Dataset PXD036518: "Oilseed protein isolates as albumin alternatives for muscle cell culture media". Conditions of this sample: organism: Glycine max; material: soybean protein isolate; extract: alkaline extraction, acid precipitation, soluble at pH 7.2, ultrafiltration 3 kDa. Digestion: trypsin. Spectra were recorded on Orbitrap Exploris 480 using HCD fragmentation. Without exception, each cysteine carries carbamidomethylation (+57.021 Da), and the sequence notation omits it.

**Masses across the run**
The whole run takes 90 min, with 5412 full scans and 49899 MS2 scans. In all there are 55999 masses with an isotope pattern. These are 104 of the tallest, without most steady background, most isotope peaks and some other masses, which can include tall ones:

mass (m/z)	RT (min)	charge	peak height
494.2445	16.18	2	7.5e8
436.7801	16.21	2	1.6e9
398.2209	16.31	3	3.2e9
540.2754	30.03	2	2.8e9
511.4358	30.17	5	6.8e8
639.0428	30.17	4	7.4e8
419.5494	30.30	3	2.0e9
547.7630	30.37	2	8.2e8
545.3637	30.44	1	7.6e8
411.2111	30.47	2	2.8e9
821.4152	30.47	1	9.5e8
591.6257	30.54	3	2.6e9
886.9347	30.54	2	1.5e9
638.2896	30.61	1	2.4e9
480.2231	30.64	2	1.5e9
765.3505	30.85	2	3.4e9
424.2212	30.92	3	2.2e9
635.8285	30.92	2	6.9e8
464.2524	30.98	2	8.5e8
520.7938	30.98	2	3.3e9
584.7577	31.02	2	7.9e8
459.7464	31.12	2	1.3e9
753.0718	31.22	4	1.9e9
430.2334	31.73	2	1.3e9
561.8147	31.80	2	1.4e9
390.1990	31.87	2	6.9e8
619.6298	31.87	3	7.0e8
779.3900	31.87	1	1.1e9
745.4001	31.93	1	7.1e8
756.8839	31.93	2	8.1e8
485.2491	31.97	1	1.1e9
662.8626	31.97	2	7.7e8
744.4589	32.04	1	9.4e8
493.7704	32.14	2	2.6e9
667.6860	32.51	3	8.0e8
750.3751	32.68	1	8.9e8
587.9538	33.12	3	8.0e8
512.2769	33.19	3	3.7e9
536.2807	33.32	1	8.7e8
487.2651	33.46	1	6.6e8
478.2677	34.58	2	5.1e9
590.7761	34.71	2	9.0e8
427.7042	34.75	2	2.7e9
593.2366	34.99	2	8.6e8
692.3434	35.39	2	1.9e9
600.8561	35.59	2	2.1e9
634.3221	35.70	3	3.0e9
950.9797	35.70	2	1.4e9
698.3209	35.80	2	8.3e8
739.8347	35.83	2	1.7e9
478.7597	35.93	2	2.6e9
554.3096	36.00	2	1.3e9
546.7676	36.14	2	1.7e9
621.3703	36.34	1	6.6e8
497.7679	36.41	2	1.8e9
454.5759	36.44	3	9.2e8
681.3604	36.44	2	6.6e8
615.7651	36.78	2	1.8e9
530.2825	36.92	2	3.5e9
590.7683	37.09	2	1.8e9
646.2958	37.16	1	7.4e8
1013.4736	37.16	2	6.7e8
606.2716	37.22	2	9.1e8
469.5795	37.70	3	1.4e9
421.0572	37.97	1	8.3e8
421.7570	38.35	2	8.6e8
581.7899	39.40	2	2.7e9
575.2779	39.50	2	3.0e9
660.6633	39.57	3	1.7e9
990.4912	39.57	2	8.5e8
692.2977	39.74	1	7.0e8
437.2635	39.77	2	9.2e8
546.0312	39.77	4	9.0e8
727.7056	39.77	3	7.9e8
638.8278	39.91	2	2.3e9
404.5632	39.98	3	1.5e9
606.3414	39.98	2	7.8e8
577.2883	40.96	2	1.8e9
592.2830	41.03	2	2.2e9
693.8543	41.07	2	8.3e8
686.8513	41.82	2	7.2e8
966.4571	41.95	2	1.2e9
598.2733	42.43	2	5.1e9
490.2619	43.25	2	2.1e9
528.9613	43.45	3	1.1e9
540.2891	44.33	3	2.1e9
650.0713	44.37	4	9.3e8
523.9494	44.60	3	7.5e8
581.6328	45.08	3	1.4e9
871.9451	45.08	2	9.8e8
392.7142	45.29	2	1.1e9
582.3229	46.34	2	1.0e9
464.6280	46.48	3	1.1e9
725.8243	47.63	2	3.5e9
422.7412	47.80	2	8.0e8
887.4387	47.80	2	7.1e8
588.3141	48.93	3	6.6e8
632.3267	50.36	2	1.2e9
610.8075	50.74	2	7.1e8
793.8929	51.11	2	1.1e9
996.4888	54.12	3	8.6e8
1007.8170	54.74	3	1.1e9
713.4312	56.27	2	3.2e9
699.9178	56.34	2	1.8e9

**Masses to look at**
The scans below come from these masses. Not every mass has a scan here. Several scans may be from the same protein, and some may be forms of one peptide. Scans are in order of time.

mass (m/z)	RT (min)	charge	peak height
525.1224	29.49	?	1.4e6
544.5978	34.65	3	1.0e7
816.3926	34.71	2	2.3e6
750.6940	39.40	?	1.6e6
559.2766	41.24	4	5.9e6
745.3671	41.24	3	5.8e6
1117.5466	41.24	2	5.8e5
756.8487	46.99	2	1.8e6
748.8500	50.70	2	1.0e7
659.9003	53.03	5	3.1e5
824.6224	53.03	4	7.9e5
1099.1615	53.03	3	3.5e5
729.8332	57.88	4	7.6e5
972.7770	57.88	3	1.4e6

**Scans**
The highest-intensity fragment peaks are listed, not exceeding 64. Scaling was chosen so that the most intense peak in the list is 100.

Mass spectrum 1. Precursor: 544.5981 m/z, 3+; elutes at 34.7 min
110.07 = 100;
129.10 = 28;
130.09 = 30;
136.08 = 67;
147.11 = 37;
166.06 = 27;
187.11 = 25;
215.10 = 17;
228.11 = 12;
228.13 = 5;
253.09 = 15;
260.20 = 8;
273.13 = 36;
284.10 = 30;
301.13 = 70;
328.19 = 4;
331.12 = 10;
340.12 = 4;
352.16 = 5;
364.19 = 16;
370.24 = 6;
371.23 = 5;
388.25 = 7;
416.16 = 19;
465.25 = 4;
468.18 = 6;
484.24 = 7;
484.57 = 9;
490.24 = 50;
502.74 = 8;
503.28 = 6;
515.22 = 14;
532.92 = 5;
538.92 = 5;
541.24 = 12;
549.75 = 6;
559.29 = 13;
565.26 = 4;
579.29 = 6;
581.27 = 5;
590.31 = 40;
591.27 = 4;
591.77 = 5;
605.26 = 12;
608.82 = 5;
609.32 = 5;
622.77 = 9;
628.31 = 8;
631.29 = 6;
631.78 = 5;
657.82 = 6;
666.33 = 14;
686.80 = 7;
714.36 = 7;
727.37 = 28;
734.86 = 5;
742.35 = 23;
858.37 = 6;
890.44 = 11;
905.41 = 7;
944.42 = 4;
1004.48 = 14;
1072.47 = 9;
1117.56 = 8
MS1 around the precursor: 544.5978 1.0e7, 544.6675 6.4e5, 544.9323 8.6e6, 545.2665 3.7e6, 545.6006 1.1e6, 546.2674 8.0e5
Proposed peptide: YHDVLNYHSDQIK
P(correct): 0.99
Peak annotations: 147.11 y1, 260.20 y2, 388.25 y3, 503.28 y4, 590.31 y5, 727.37 y6, 364.19 y6^2+, 890.44 y7, 1004.48 y8, 502.74 y8^2+, 1117.56 y9, 559.29 y9^2+, 608.82 y10^2+, 666.33 y11^2+, 734.86 y12^2+, 490.24 y12^3+, 301.13 b2, 416.16 b3, 515.22 b4, 628.31 b5, 742.35 b6, 905.41 b7, 565.26 b9^2+, 622.77 b10^2+, 686.80 b11^2+, 129.10 y1-H2O, 130.09 y1-NH3, 370.24 y3-H2O, 371.23 y3-NH3, 657.82 y11-NH3^2+, 273.13 a2, 714.36 a6, 538.92 prec-NH3^3+, 187.11 internal DV-CO, 215.10 internal DV, 228.13 internal LN, 253.09 internal HD, 328.19 internal DVL, 331.12 internal SDQ, 340.12 internal HSD, 352.16 internal HDV, 465.25 internal HDVL, 468.18 internal HSDQ, 110.07 Imm-H, 136.08 Imm-Y, 609.32 y10^2+ 13C

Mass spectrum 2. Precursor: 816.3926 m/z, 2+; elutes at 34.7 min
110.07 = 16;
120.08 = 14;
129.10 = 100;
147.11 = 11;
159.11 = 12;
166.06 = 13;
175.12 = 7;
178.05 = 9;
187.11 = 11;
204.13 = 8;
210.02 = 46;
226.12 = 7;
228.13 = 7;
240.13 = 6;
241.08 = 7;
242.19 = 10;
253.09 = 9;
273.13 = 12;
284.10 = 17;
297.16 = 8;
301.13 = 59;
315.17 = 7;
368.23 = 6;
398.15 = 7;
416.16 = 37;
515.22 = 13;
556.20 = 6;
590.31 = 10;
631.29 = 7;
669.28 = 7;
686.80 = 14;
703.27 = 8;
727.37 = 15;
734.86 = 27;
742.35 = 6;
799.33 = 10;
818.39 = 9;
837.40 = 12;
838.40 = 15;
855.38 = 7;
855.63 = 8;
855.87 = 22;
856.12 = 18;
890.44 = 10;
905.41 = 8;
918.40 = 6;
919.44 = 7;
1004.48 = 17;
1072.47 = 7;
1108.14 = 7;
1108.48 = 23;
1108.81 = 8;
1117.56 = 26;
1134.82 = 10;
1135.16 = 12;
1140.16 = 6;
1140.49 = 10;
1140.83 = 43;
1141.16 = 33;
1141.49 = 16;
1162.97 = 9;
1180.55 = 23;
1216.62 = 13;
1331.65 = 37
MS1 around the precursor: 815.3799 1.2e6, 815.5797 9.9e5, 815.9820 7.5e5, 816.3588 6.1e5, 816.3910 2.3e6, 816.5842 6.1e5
Same neutral mass as scan 1, at another charge and at about the same time. Recurring here: scan 1's b11^2+, y1, y5, y6, y7, y8, y9 and y12^2+.
Proposed peptide: YHDVLNYHSDQIK
P(correct): 0.99
Peak annotations: 147.11 y1, 590.31 y5, 727.37 y6, 890.44 y7, 1004.48 y8, 1117.56 y9, 1216.62 y10, 1331.65 y11, 734.86 y12^2+, 301.13 b2, 416.16 b3, 515.22 b4, 742.35 b6, 905.41 b7, 686.80 b11^2+, 129.10 y1-H2O, 242.19 y2-H2O, 398.15 b3-H2O, 273.13 a2, 110.07 Imm-H

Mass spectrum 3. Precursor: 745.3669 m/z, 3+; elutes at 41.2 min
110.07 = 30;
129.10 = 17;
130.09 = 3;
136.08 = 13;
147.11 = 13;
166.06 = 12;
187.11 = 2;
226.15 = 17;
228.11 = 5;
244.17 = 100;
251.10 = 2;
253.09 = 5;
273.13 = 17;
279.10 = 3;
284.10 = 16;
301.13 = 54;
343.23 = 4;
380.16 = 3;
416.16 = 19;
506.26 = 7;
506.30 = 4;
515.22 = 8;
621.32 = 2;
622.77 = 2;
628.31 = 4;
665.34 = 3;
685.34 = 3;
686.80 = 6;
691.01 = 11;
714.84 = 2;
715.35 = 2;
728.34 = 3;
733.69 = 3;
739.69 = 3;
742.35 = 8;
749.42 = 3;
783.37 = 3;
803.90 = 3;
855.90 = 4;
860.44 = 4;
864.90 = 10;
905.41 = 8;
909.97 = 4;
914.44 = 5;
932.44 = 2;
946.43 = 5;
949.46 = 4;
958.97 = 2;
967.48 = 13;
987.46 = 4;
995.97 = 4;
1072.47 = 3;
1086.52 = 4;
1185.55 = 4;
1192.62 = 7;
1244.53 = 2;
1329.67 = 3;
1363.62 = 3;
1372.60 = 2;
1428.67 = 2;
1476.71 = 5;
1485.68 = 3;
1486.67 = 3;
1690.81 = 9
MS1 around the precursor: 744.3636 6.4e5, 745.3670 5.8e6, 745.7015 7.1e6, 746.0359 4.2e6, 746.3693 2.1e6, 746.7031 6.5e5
Relative to scan 1, the neutral mass is about 602.31 Da heavier. Shared peaks include that scan's b3, b4, b5, b6, b7, b10^2+, b11^2+ and y1. Shifted by that mass, divided by the ion's charge: that scan's y5 to 1192.62 (y10 here), y6 to 1329.67 (y11 here), y6^2+ to 665.34 (y11^2+ here), y8^2+ to 803.90 (y13^2+ here), y9^2+ to 860.44 (y14^2+ here).
Proposed peptide: YHDVLNYHSDQIKDYVPK
P(correct): 0.99
Peak annotations: 147.11 y1, 244.17 y2, 343.23 y3, 506.30 y4, 621.32 y5, 749.42 y6, 1192.62 y10, 1329.67 y11, 665.34 y11^2+, 803.90 y13^2+, 860.44 y14^2+, 909.97 y15^2+, 967.48 y16^2+, 691.01 y17^3+, 301.13 b2, 416.16 b3, 515.22 b4, 628.31 b5, 742.35 b6, 905.41 b7, 1244.53 b10, 622.77 b10^2+, 1372.60 b11, 686.80 b11^2+, 1485.68 b12, 864.90 b14^2+, 946.43 b15^2+, 995.97 b16^2+, 129.10 y1-H2O, 130.09 y1-NH3, 226.15 y2-H2O, 958.97 y16-NH3^2+, 855.90 b14-H2O^2+, 987.46 b16-NH3^2+, 273.13 a2, 739.69 prec-NH3^3+, 251.10 internal DY-CO, 253.09 internal HD, 279.10 internal DY, 506.26 internal KDYV, 110.07 Imm-H, 136.08 Imm-Y, 1486.67 b12 13C

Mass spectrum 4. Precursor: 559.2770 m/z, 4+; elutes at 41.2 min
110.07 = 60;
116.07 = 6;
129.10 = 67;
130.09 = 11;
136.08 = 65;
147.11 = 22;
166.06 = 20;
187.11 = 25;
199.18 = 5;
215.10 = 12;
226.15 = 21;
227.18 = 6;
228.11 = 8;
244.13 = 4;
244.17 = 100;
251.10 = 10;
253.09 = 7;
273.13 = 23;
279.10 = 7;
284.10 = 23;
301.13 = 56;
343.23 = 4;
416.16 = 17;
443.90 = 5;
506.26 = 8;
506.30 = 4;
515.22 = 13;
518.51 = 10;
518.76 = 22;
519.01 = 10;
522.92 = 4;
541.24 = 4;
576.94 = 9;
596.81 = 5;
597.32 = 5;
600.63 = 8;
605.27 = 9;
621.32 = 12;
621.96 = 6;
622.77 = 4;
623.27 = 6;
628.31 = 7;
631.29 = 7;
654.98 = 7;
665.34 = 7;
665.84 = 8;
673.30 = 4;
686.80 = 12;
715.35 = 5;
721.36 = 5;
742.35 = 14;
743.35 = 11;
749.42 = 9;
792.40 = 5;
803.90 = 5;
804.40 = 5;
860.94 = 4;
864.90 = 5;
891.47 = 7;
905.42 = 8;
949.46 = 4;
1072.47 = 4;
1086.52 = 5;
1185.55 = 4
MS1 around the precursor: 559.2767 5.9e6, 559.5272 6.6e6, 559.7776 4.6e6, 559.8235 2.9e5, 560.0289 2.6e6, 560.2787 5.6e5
The same neutral mass as scan 3, in a different charge state and at about the same time. Recurring here: scan 3's b14^2+, y1, y2, y3, y5, y6, y11^2+ and y13^2+.
Proposed peptide: YHDVLNYHSDQIKDYVPK
P(correct): 0.99
Peak annotations: 147.11 y1, 244.17 y2, 343.23 y3, 621.32 y5, 749.42 y6, 596.81 y10^2+, 665.34 y11^2+, 443.90 y11^3+, 803.90 y13^2+, 518.51 y17^4+, 301.13 b2, 416.16 b3, 515.22 b4, 628.31 b5, 742.35 b6, 905.42 b7, 622.77 b10^2+, 686.80 b11^2+, 743.35 b12^2+, 864.90 b14^2+, 576.94 b14^3+, 631.29 b15^3+, 129.10 y1-H2O, 130.09 y1-NH3, 226.15 y2-H2O, 273.13 a2, 187.11 internal DV-CO, 215.10 internal DV, 244.13 internal KD, 251.10 internal DY-CO, 253.09 internal HD, 279.10 internal DY, 110.07 Imm-H, 136.08 Imm-Y, 518.76 y17^4+ 13C, 519.01 y17^4+ 13C2, 597.32 y10^2+ 13C, 665.84 y11^2+ 13C, 804.40 y13^2+ 13C

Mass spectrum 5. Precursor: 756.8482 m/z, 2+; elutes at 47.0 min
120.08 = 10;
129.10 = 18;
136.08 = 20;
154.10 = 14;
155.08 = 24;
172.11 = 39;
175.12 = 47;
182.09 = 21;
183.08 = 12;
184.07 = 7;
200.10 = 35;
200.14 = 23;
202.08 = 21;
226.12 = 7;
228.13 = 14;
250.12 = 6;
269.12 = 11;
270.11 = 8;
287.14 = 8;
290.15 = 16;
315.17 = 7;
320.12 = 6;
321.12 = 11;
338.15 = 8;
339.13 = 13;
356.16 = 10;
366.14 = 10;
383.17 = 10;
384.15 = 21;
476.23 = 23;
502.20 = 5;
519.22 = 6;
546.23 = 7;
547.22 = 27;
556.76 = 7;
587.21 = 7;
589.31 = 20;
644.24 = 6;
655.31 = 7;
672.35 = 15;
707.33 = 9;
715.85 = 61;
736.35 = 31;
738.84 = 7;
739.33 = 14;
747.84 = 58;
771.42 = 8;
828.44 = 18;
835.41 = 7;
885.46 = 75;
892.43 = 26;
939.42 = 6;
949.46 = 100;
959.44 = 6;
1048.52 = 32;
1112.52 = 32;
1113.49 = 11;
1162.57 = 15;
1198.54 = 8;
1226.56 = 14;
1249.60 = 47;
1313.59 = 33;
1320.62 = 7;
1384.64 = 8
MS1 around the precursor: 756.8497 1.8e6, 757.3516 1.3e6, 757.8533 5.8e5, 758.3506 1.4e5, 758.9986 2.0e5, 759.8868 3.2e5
Proposed peptide: QASNYGGVM[+15.9949]LWDR
P(correct): 0.99
Peak annotations: 175.12 y1, 290.15 y2, 476.23 y3, 589.31 y4, 736.35 y5, 835.41 y6, 892.43 y7, 949.46 y8, 1112.52 y9, 556.76 y9^2+, 1226.56 y10, 1313.59 y11, 1384.64 y12, 200.10 b2, 287.14 b3, 672.35 y5-CH4SO, 771.42 y6-CH4SO, 828.44 y7-CH4SO, 885.46 y8-CH4SO, 1048.52 y9-CH4SO, 1162.57 y10-CH4SO, 1249.60 y11-CH4SO, 182.09 b2-H2O, 183.08 b2-NH3, 269.12 b3-H2O, 270.11 b3-NH3, 383.17 b4-H2O, 384.15 b4-NH3, 546.23 b5-H2O, 547.22 b5-NH3, 172.11 a2, 747.84 prec-H2O^2+, 184.07 internal SN-H2O, 202.08 internal SN, 136.08 Imm-Y

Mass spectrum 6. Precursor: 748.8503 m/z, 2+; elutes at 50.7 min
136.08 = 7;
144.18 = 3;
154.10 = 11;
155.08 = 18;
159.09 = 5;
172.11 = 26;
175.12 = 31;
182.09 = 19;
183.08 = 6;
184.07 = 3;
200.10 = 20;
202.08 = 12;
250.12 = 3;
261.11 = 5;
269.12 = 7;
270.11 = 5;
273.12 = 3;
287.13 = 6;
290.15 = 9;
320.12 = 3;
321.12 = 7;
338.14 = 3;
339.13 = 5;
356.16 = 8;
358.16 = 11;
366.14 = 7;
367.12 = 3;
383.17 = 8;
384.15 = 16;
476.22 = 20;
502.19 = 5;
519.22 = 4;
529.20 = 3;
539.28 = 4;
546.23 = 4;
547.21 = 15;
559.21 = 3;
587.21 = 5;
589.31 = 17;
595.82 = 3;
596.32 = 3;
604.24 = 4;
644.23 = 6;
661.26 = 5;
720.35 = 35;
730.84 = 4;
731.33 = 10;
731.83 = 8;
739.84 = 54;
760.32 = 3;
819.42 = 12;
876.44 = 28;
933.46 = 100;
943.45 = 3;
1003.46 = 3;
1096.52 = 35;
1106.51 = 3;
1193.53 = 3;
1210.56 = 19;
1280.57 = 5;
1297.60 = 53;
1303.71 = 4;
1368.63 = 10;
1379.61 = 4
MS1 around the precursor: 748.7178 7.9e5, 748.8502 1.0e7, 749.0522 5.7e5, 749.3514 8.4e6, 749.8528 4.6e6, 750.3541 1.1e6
Compared with scan 5, this peptide measures about 16.00 Da lighter. Shared peaks include scan 5's b2, b3, y1, y2, y3 and y4. Moved by the same mass: that scan's y5 to 720.35, y6 to 819.42, y7 to 876.44, y8 to 933.46, y9 to 1096.52.
Proposed peptide: QASNYGGVMLWDR
P(correct): 0.99
Peak annotations: 175.12 y1, 290.15 y2, 476.22 y3, 589.31 y4, 720.35 y5, 819.42 y6, 876.44 y7, 933.46 y8, 1096.52 y9, 1210.56 y10, 1297.60 y11, 1368.63 y12, 200.10 b2, 287.13 b3, 273.12 y2-NH3, 1193.53 y10-NH3, 1280.57 y11-NH3, 182.09 b2-H2O, 183.08 b2-NH3, 269.12 b3-H2O, 270.11 b3-NH3, 383.17 b4-H2O, 384.15 b4-NH3, 546.23 b5-H2O, 547.21 b5-NH3, 604.24 b6-NH3, 661.26 b7-NH3, 760.32 b8-NH3, 1003.46 b10-H2O, 172.11 a2, 739.84 prec-H2O^2+, 184.07 internal SN-H2O, 202.08 internal SN, 136.08 Imm-Y, 159.09 Imm-W

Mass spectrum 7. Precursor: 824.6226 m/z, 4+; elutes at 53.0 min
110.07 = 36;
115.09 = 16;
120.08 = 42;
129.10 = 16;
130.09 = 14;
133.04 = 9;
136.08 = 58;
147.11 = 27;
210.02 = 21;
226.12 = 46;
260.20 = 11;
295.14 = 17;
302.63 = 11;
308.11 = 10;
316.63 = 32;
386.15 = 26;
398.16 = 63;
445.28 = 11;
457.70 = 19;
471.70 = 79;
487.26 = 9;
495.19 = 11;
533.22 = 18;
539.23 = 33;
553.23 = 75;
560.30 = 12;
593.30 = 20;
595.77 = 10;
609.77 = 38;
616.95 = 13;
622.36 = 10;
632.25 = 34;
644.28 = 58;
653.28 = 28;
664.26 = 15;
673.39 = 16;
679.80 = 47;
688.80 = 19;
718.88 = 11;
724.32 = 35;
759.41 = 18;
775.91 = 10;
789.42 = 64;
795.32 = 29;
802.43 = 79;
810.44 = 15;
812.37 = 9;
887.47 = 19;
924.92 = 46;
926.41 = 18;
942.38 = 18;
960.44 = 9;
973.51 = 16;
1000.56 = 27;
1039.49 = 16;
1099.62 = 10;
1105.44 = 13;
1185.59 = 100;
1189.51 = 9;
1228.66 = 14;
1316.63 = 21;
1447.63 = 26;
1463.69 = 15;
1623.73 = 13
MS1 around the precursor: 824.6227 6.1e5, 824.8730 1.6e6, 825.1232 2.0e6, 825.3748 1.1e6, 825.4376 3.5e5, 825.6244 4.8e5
Proposed peptide: HQNDHYFYLSAAPQCFMPDYHLDNAIK
P(correct): 0.99
Peak annotations: 147.11 y1, 260.20 y2, 445.28 y4, 560.30 y5, 673.39 y6, 810.44 y7, 973.51 y8, 487.26 y8^2+, 1185.59 y10, 593.30 y10^2+, 1316.63 y11, 1463.69 y12, 1623.73 y13, 812.37 y13^2+, 924.92 y15^2+, 616.95 y15^3+, 960.44 y16^2+, 495.19 b4, 632.25 b5, 316.63 b5^2+, 795.32 b6, 398.16 b6^2+, 942.38 b7, 471.70 b7^2+, 1105.44 b8, 553.23 b8^2+, 609.77 b9^2+, 653.28 b10^2+, 688.80 b11^2+, 1447.63 b12, 724.32 b12^2+, 129.10 y1-H2O, 130.09 y1-NH3, 644.28 b10-H2O^2+, 679.80 b11-H2O^2+, 226.12 internal PQ, 308.11 internal CF, 386.15 internal PQC, 533.22 internal PQCF, 664.26 internal PQCFM, 110.07 Imm-H, 120.08 Imm-F, 133.04 Imm-C(cam), 136.08 Imm-Y

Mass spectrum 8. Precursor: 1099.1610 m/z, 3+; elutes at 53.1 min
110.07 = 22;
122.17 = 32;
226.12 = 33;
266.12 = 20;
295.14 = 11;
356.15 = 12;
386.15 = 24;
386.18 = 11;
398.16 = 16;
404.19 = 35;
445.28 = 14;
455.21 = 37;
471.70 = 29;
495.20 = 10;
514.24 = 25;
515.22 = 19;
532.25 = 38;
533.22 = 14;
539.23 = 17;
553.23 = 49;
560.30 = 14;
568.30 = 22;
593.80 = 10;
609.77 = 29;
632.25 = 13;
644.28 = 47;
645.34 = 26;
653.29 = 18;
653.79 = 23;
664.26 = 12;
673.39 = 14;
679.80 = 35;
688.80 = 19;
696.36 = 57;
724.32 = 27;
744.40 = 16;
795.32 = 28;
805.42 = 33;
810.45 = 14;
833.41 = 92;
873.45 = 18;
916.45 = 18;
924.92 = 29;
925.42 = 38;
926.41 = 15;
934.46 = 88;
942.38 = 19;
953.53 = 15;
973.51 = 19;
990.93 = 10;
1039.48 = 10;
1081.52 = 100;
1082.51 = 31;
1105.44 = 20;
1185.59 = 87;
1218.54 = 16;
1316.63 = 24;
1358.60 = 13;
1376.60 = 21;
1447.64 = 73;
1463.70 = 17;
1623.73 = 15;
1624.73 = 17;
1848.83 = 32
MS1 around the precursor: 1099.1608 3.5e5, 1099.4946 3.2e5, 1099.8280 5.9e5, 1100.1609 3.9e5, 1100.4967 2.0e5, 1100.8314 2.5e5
The same neutral mass as scan 7, in a different charge state and at about the same time. Shared peaks include scan 7's y6, y7, y8, y10, y11, y12, y13 and y15^2+.
Proposed peptide: HQNDHYFYLSAAPQCFMPDYHLDNAIK
P(correct): 0.99
Peak annotations: 445.28 y4, 560.30 y5, 673.39 y6, 810.45 y7, 973.51 y8, 1185.59 y10, 1316.63 y11, 1463.70 y12, 1623.73 y13, 1848.83 y15, 924.92 y15^2+, 1039.48 y18^2+, 266.12 b2, 495.20 b4, 632.25 b5, 795.32 b6, 398.16 b6^2+, 942.38 b7, 471.70 b7^2+, 1105.44 b8, 553.23 b8^2+, 1218.54 b9, 609.77 b9^2+, 653.29 b10^2+, 1376.60 b11, 688.80 b11^2+, 1447.64 b12, 724.32 b12^2+, 644.28 b10-H2O^2+, 1358.60 b11-H2O, 679.80 b11-H2O^2+, 226.12 internal PQ, 386.15 internal PQC, 533.22 internal PQCF, 110.07 Imm-H, 653.79 b10^2+ 13C, 925.42 y15^2+ 13C, 1624.73 y13 13C

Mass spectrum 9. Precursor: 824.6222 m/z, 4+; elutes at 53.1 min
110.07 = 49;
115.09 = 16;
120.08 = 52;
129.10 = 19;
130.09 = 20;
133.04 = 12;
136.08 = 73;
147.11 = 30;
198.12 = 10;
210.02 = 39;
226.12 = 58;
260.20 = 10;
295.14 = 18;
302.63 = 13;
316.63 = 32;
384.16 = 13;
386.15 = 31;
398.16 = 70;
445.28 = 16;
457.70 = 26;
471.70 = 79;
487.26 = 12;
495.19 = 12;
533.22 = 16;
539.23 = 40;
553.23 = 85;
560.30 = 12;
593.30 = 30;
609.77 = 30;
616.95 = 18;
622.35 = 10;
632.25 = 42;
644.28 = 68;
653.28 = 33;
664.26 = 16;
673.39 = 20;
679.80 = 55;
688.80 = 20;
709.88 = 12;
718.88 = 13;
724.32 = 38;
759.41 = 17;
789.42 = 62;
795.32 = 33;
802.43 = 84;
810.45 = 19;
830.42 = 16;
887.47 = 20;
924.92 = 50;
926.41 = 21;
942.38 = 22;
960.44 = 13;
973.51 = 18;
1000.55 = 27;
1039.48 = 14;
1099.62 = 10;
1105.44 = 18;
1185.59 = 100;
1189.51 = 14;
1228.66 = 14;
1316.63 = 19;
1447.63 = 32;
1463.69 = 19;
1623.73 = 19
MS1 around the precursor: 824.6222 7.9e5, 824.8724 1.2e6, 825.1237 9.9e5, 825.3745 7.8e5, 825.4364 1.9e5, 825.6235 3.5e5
Same neutral mass as scan 8, at another charge and at about the same time. The peaks in common include that scan's y7, y8, y10, y11, y12, y13, y15^2+ and y18^2+.
Proposed peptide: HQNDHYFYLSAAPQCFMPDYHLDNAIK
P(correct): 0.99
Peak annotations: 147.11 y1, 260.20 y2, 445.28 y4, 560.30 y5, 673.39 y6, 810.45 y7, 973.51 y8, 487.26 y8^2+, 1185.59 y10, 593.30 y10^2+, 1316.63 y11, 1463.69 y12, 1623.73 y13, 924.92 y15^2+, 616.95 y15^3+, 960.44 y16^2+, 1039.48 y18^2+, 495.19 b4, 632.25 b5, 316.63 b5^2+, 795.32 b6, 398.16 b6^2+, 942.38 b7, 471.70 b7^2+, 1105.44 b8, 553.23 b8^2+, 609.77 b9^2+, 653.28 b10^2+, 688.80 b11^2+, 1447.63 b12, 724.32 b12^2+, 129.10 y1-H2O, 130.09 y1-NH3, 644.28 b10-H2O^2+, 679.80 b11-H2O^2+, 198.12 internal PQ-CO, 226.12 internal PQ, 386.15 internal PQC, 533.22 internal PQCF, 664.26 internal PQCFM, 110.07 Imm-H, 120.08 Imm-F, 133.04 Imm-C(cam), 136.08 Imm-Y

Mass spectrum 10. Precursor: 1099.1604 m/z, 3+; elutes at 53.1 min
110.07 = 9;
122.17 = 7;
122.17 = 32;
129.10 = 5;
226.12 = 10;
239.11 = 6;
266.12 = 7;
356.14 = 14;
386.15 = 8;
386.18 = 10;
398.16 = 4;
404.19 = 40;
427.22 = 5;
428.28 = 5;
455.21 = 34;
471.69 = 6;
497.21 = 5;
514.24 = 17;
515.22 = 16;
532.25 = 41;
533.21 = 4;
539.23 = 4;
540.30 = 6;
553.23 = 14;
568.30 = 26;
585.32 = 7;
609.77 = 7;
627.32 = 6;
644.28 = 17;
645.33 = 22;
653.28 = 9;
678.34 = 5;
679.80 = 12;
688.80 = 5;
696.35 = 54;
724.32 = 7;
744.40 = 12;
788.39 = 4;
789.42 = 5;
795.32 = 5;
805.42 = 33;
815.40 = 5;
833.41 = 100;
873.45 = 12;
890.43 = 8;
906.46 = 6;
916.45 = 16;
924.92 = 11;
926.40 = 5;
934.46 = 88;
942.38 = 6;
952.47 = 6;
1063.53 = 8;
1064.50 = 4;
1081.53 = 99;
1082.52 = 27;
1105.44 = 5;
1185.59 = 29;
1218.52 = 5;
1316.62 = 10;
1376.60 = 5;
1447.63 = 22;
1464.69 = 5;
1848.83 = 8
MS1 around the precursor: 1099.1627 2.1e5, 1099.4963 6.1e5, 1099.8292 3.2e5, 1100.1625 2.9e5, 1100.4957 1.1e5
Same neutral mass as scan 9, at another charge and at about the same time. Shared peaks include scan 9's b9^2+, b10^2+, b11^2+, b12, b12^2+, y10, y11 and y15^2+.
Proposed peptide: HQNDHYFYLSAAPQCFMPDYHLDNAIK
P(correct): 0.90
Peak annotations: 1185.59 y10, 1316.62 y11, 1848.83 y15, 924.92 y15^2+, 266.12 b2, 795.32 b6, 398.16 b6^2+, 942.38 b7, 471.69 b7^2+, 1105.44 b8, 553.23 b8^2+, 1218.52 b9, 609.77 b9^2+, 653.28 b10^2+, 1376.60 b11, 688.80 b11^2+, 1447.63 b12, 724.32 b12^2+, 129.10 y1-H2O, 644.28 b10-H2O^2+, 679.80 b11-H2O^2+, 110.07 Imm-H

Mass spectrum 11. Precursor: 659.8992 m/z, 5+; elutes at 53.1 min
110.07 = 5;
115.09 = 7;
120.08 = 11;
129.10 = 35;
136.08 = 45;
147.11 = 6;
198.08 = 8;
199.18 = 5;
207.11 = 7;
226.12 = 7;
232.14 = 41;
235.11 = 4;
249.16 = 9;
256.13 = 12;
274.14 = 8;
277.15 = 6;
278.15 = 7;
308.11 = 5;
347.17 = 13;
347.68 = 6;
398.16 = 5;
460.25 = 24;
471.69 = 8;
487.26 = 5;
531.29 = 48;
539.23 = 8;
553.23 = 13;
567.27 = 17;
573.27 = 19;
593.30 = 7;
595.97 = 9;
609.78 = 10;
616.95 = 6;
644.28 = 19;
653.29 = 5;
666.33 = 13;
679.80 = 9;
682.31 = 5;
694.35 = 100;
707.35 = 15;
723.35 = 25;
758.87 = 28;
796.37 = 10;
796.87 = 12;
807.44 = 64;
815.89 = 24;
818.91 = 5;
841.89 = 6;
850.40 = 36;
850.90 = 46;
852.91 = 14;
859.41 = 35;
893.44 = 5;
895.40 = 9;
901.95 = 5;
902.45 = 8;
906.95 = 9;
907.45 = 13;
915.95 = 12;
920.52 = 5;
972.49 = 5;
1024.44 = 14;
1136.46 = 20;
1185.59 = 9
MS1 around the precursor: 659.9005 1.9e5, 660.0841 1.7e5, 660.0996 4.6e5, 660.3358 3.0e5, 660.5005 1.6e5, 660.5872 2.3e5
The same neutral mass as scan 9, at another charge and at about the same time. Recurring here: that scan's b7^2+, b8^2+, b10^2+, y1, y8^2+, y10, y10^2+ and y15^3+.
Proposed peptide: HQNDHYFYLSAAPQCFMPDYHLDNAIK
P(correct): 0.90
Peak annotations: 147.11 y1, 487.26 y8^2+, 1185.59 y10, 593.30 y10^2+, 616.95 y15^3+, 398.16 b6^2+, 471.69 b7^2+, 553.23 b8^2+, 653.29 b10^2+, 129.10 y1-H2O, 723.35 y12-H2O^2+, 644.28 b10-H2O^2+, 679.80 b11-H2O^2+, 110.07 Imm-H, 120.08 Imm-F, 136.08 Imm-Y

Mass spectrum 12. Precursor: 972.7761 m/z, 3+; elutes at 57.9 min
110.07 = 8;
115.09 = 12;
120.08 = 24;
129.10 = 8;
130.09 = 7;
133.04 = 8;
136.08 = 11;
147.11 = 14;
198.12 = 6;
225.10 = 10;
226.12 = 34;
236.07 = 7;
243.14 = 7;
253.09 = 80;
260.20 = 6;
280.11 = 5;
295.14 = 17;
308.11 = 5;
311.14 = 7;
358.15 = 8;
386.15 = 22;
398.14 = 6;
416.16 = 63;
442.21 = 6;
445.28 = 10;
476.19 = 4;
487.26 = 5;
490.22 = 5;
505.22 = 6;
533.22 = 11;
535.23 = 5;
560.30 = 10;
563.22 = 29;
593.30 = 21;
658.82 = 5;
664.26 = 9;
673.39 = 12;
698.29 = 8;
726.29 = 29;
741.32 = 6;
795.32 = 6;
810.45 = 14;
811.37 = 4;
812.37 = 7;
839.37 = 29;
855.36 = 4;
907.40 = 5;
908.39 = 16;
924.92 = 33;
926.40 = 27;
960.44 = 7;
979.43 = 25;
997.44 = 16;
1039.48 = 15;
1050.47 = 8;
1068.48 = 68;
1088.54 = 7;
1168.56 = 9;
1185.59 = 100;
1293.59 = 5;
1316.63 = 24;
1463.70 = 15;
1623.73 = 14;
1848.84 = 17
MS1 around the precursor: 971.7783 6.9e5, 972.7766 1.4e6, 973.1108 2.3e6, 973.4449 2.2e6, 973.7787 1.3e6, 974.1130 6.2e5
Compared with scan 10, this peptide measures about 379.15 Da lighter. The peaks in common include that scan's y10, y11, y15 and y15^2+. Moved by the same mass: that scan's b6 to 416.16 (b3 here), b7 to 563.22 (b4 here), b8 to 726.29 (b5 here), b9 to 839.37 (b6 here), b11 to 997.44 (b8 here).
Proposed peptide: DHYFYLSAAPQCFMPDYHLDNAIK
P(correct): 0.99
Peak annotations: 147.11 y1, 260.20 y2, 445.28 y4, 560.30 y5, 673.39 y6, 810.45 y7, 487.26 y8^2+, 1088.54 y9, 1185.59 y10, 593.30 y10^2+, 1316.63 y11, 658.82 y11^2+, 1463.70 y12, 1623.73 y13, 812.37 y13^2+, 1848.84 y15, 924.92 y15^2+, 960.44 y16^2+, 1039.48 y18^2+, 253.09 b2, 416.16 b3, 563.22 b4, 726.29 b5, 839.37 b6, 926.40 b7, 997.44 b8, 1068.48 b9, 1293.59 b11, 129.10 y1-H2O, 130.09 y1-NH3, 1168.56 y10-NH3, 398.14 b3-H2O, 908.39 b7-H2O, 979.43 b8-H2O, 490.22 b8-H2O^2+, 1050.47 b9-H2O, 225.10 a2, 535.23 a4, 698.29 a5, 198.12 internal PQ-CO, 226.12 internal PQ, 280.11 internal CF-CO, 308.11 internal CF, 311.14 internal YF, 386.15 internal PQC, 533.22 internal PQCF, 664.26 internal PQCFM, 741.32 internal PDYHLD, 110.07 Imm-H, 120.08 Imm-F, 133.04 Imm-C(cam), 136.08 Imm-Y

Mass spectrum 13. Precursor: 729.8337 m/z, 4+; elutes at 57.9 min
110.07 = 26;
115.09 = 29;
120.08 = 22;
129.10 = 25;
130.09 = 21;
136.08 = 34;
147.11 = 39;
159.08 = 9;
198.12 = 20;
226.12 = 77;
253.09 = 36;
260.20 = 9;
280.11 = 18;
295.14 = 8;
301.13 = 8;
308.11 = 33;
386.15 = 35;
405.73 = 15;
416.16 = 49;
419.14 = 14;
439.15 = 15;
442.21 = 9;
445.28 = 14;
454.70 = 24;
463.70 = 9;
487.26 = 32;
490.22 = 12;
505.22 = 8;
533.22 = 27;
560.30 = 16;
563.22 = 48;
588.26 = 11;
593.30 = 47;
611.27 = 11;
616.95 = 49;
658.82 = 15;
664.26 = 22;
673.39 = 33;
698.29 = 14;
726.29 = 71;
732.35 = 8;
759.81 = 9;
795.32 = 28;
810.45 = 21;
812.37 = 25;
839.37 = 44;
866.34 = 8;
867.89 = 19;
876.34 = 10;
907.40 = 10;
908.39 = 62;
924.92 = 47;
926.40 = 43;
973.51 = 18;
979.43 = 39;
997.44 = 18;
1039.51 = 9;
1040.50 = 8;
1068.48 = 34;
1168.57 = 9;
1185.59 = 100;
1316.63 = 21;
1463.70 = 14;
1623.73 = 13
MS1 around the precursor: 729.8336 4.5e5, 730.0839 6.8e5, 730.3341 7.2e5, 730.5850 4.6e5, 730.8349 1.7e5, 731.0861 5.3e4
The same neutral mass as scan 12, in a different charge state and at about the same time. Recurring here: scan 12's y10, y10^2+, y11, y11^2+, y12, y13, y13^2+ and y15^2+.
Proposed peptide: DHYFYLSAAPQCFMPDYHLDNAIK
P(correct): 0.99
Peak annotations: 147.11 y1, 260.20 y2, 445.28 y4, 560.30 y5, 673.39 y6, 810.45 y7, 405.73 y7^2+, 973.51 y8, 487.26 y8^2+, 1185.59 y10, 593.30 y10^2+, 1316.63 y11, 658.82 y11^2+, 1463.70 y12, 732.35 y12^2+, 1623.73 y13, 812.37 y13^2+, 924.92 y15^2+, 616.95 y15^3+, 253.09 b2, 416.16 b3, 563.22 b4, 726.29 b5, 839.37 b6, 926.40 b7, 463.70 b7^2+, 997.44 b8, 1068.48 b9, 129.10 y1-H2O, 130.09 y1-NH3, 1168.57 y10-NH3, 867.89 y14-NH3^2+, 908.39 b7-H2O, 454.70 b7-H2O^2+, 979.43 b8-H2O, 490.22 b8-H2O^2+, 698.29 a5, 159.08 internal SA, 198.12 internal PQ-CO, 226.12 internal PQ, 280.11 internal CF-CO, 301.13 internal HY, 308.11 internal CF, 386.15 internal PQC, 439.15 internal CFM, 533.22 internal PQCF, 664.26 internal PQCFM, 110.07 Imm-H, 120.08 Imm-F, 136.08 Imm-Y

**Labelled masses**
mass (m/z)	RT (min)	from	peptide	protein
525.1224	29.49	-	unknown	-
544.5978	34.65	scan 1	YHDVLNYHSDQIK	Acidic endochitinase (I1NH02)
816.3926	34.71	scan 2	YHDVLNYHSDQIK	Acidic endochitinase (I1NH02)
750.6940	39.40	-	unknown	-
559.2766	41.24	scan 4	YHDVLNYHSDQIKDYVPK	Acidic endochitinase (I1NH02)
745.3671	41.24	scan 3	YHDVLNYHSDQIKDYVPK	Acidic endochitinase (I1NH02)
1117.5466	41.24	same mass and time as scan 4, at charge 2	YHDVLNYHSDQIKDYVPK	Acidic endochitinase (I1NH02)
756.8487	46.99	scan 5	QASNYGGVM[+15.9949]LWDR	Acidic endochitinase (I1NH02)
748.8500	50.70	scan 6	QASNYGGVMLWDR	Acidic endochitinase (I1NH02)
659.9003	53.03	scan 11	HQNDHYFYLSAAPQCFMPDYHLDNAIK	Acidic endochitinase (I1NH02)
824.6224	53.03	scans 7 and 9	HQNDHYFYLSAAPQCFMPDYHLDNAIK	Acidic endochitinase (I1NH02)
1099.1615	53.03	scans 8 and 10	HQNDHYFYLSAAPQCFMPDYHLDNAIK	Acidic endochitinase (I1NH02)
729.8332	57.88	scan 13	DHYFYLSAAPQCFMPDYHLDNAIK	Acidic endochitinase (I1NH02)
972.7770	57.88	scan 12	DHYFYLSAAPQCFMPDYHLDNAIK	Acidic endochitinase (I1NH02)

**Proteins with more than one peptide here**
- Scans 1, 2, 3, 4, 5, 6, 7, 8, 9, 10, 11, 12 and 13: 5 peptides of Acidic endochitinase (LOC547449, I1NH02). These scans cover residues 171-197 and 273-303 of its 333 residues.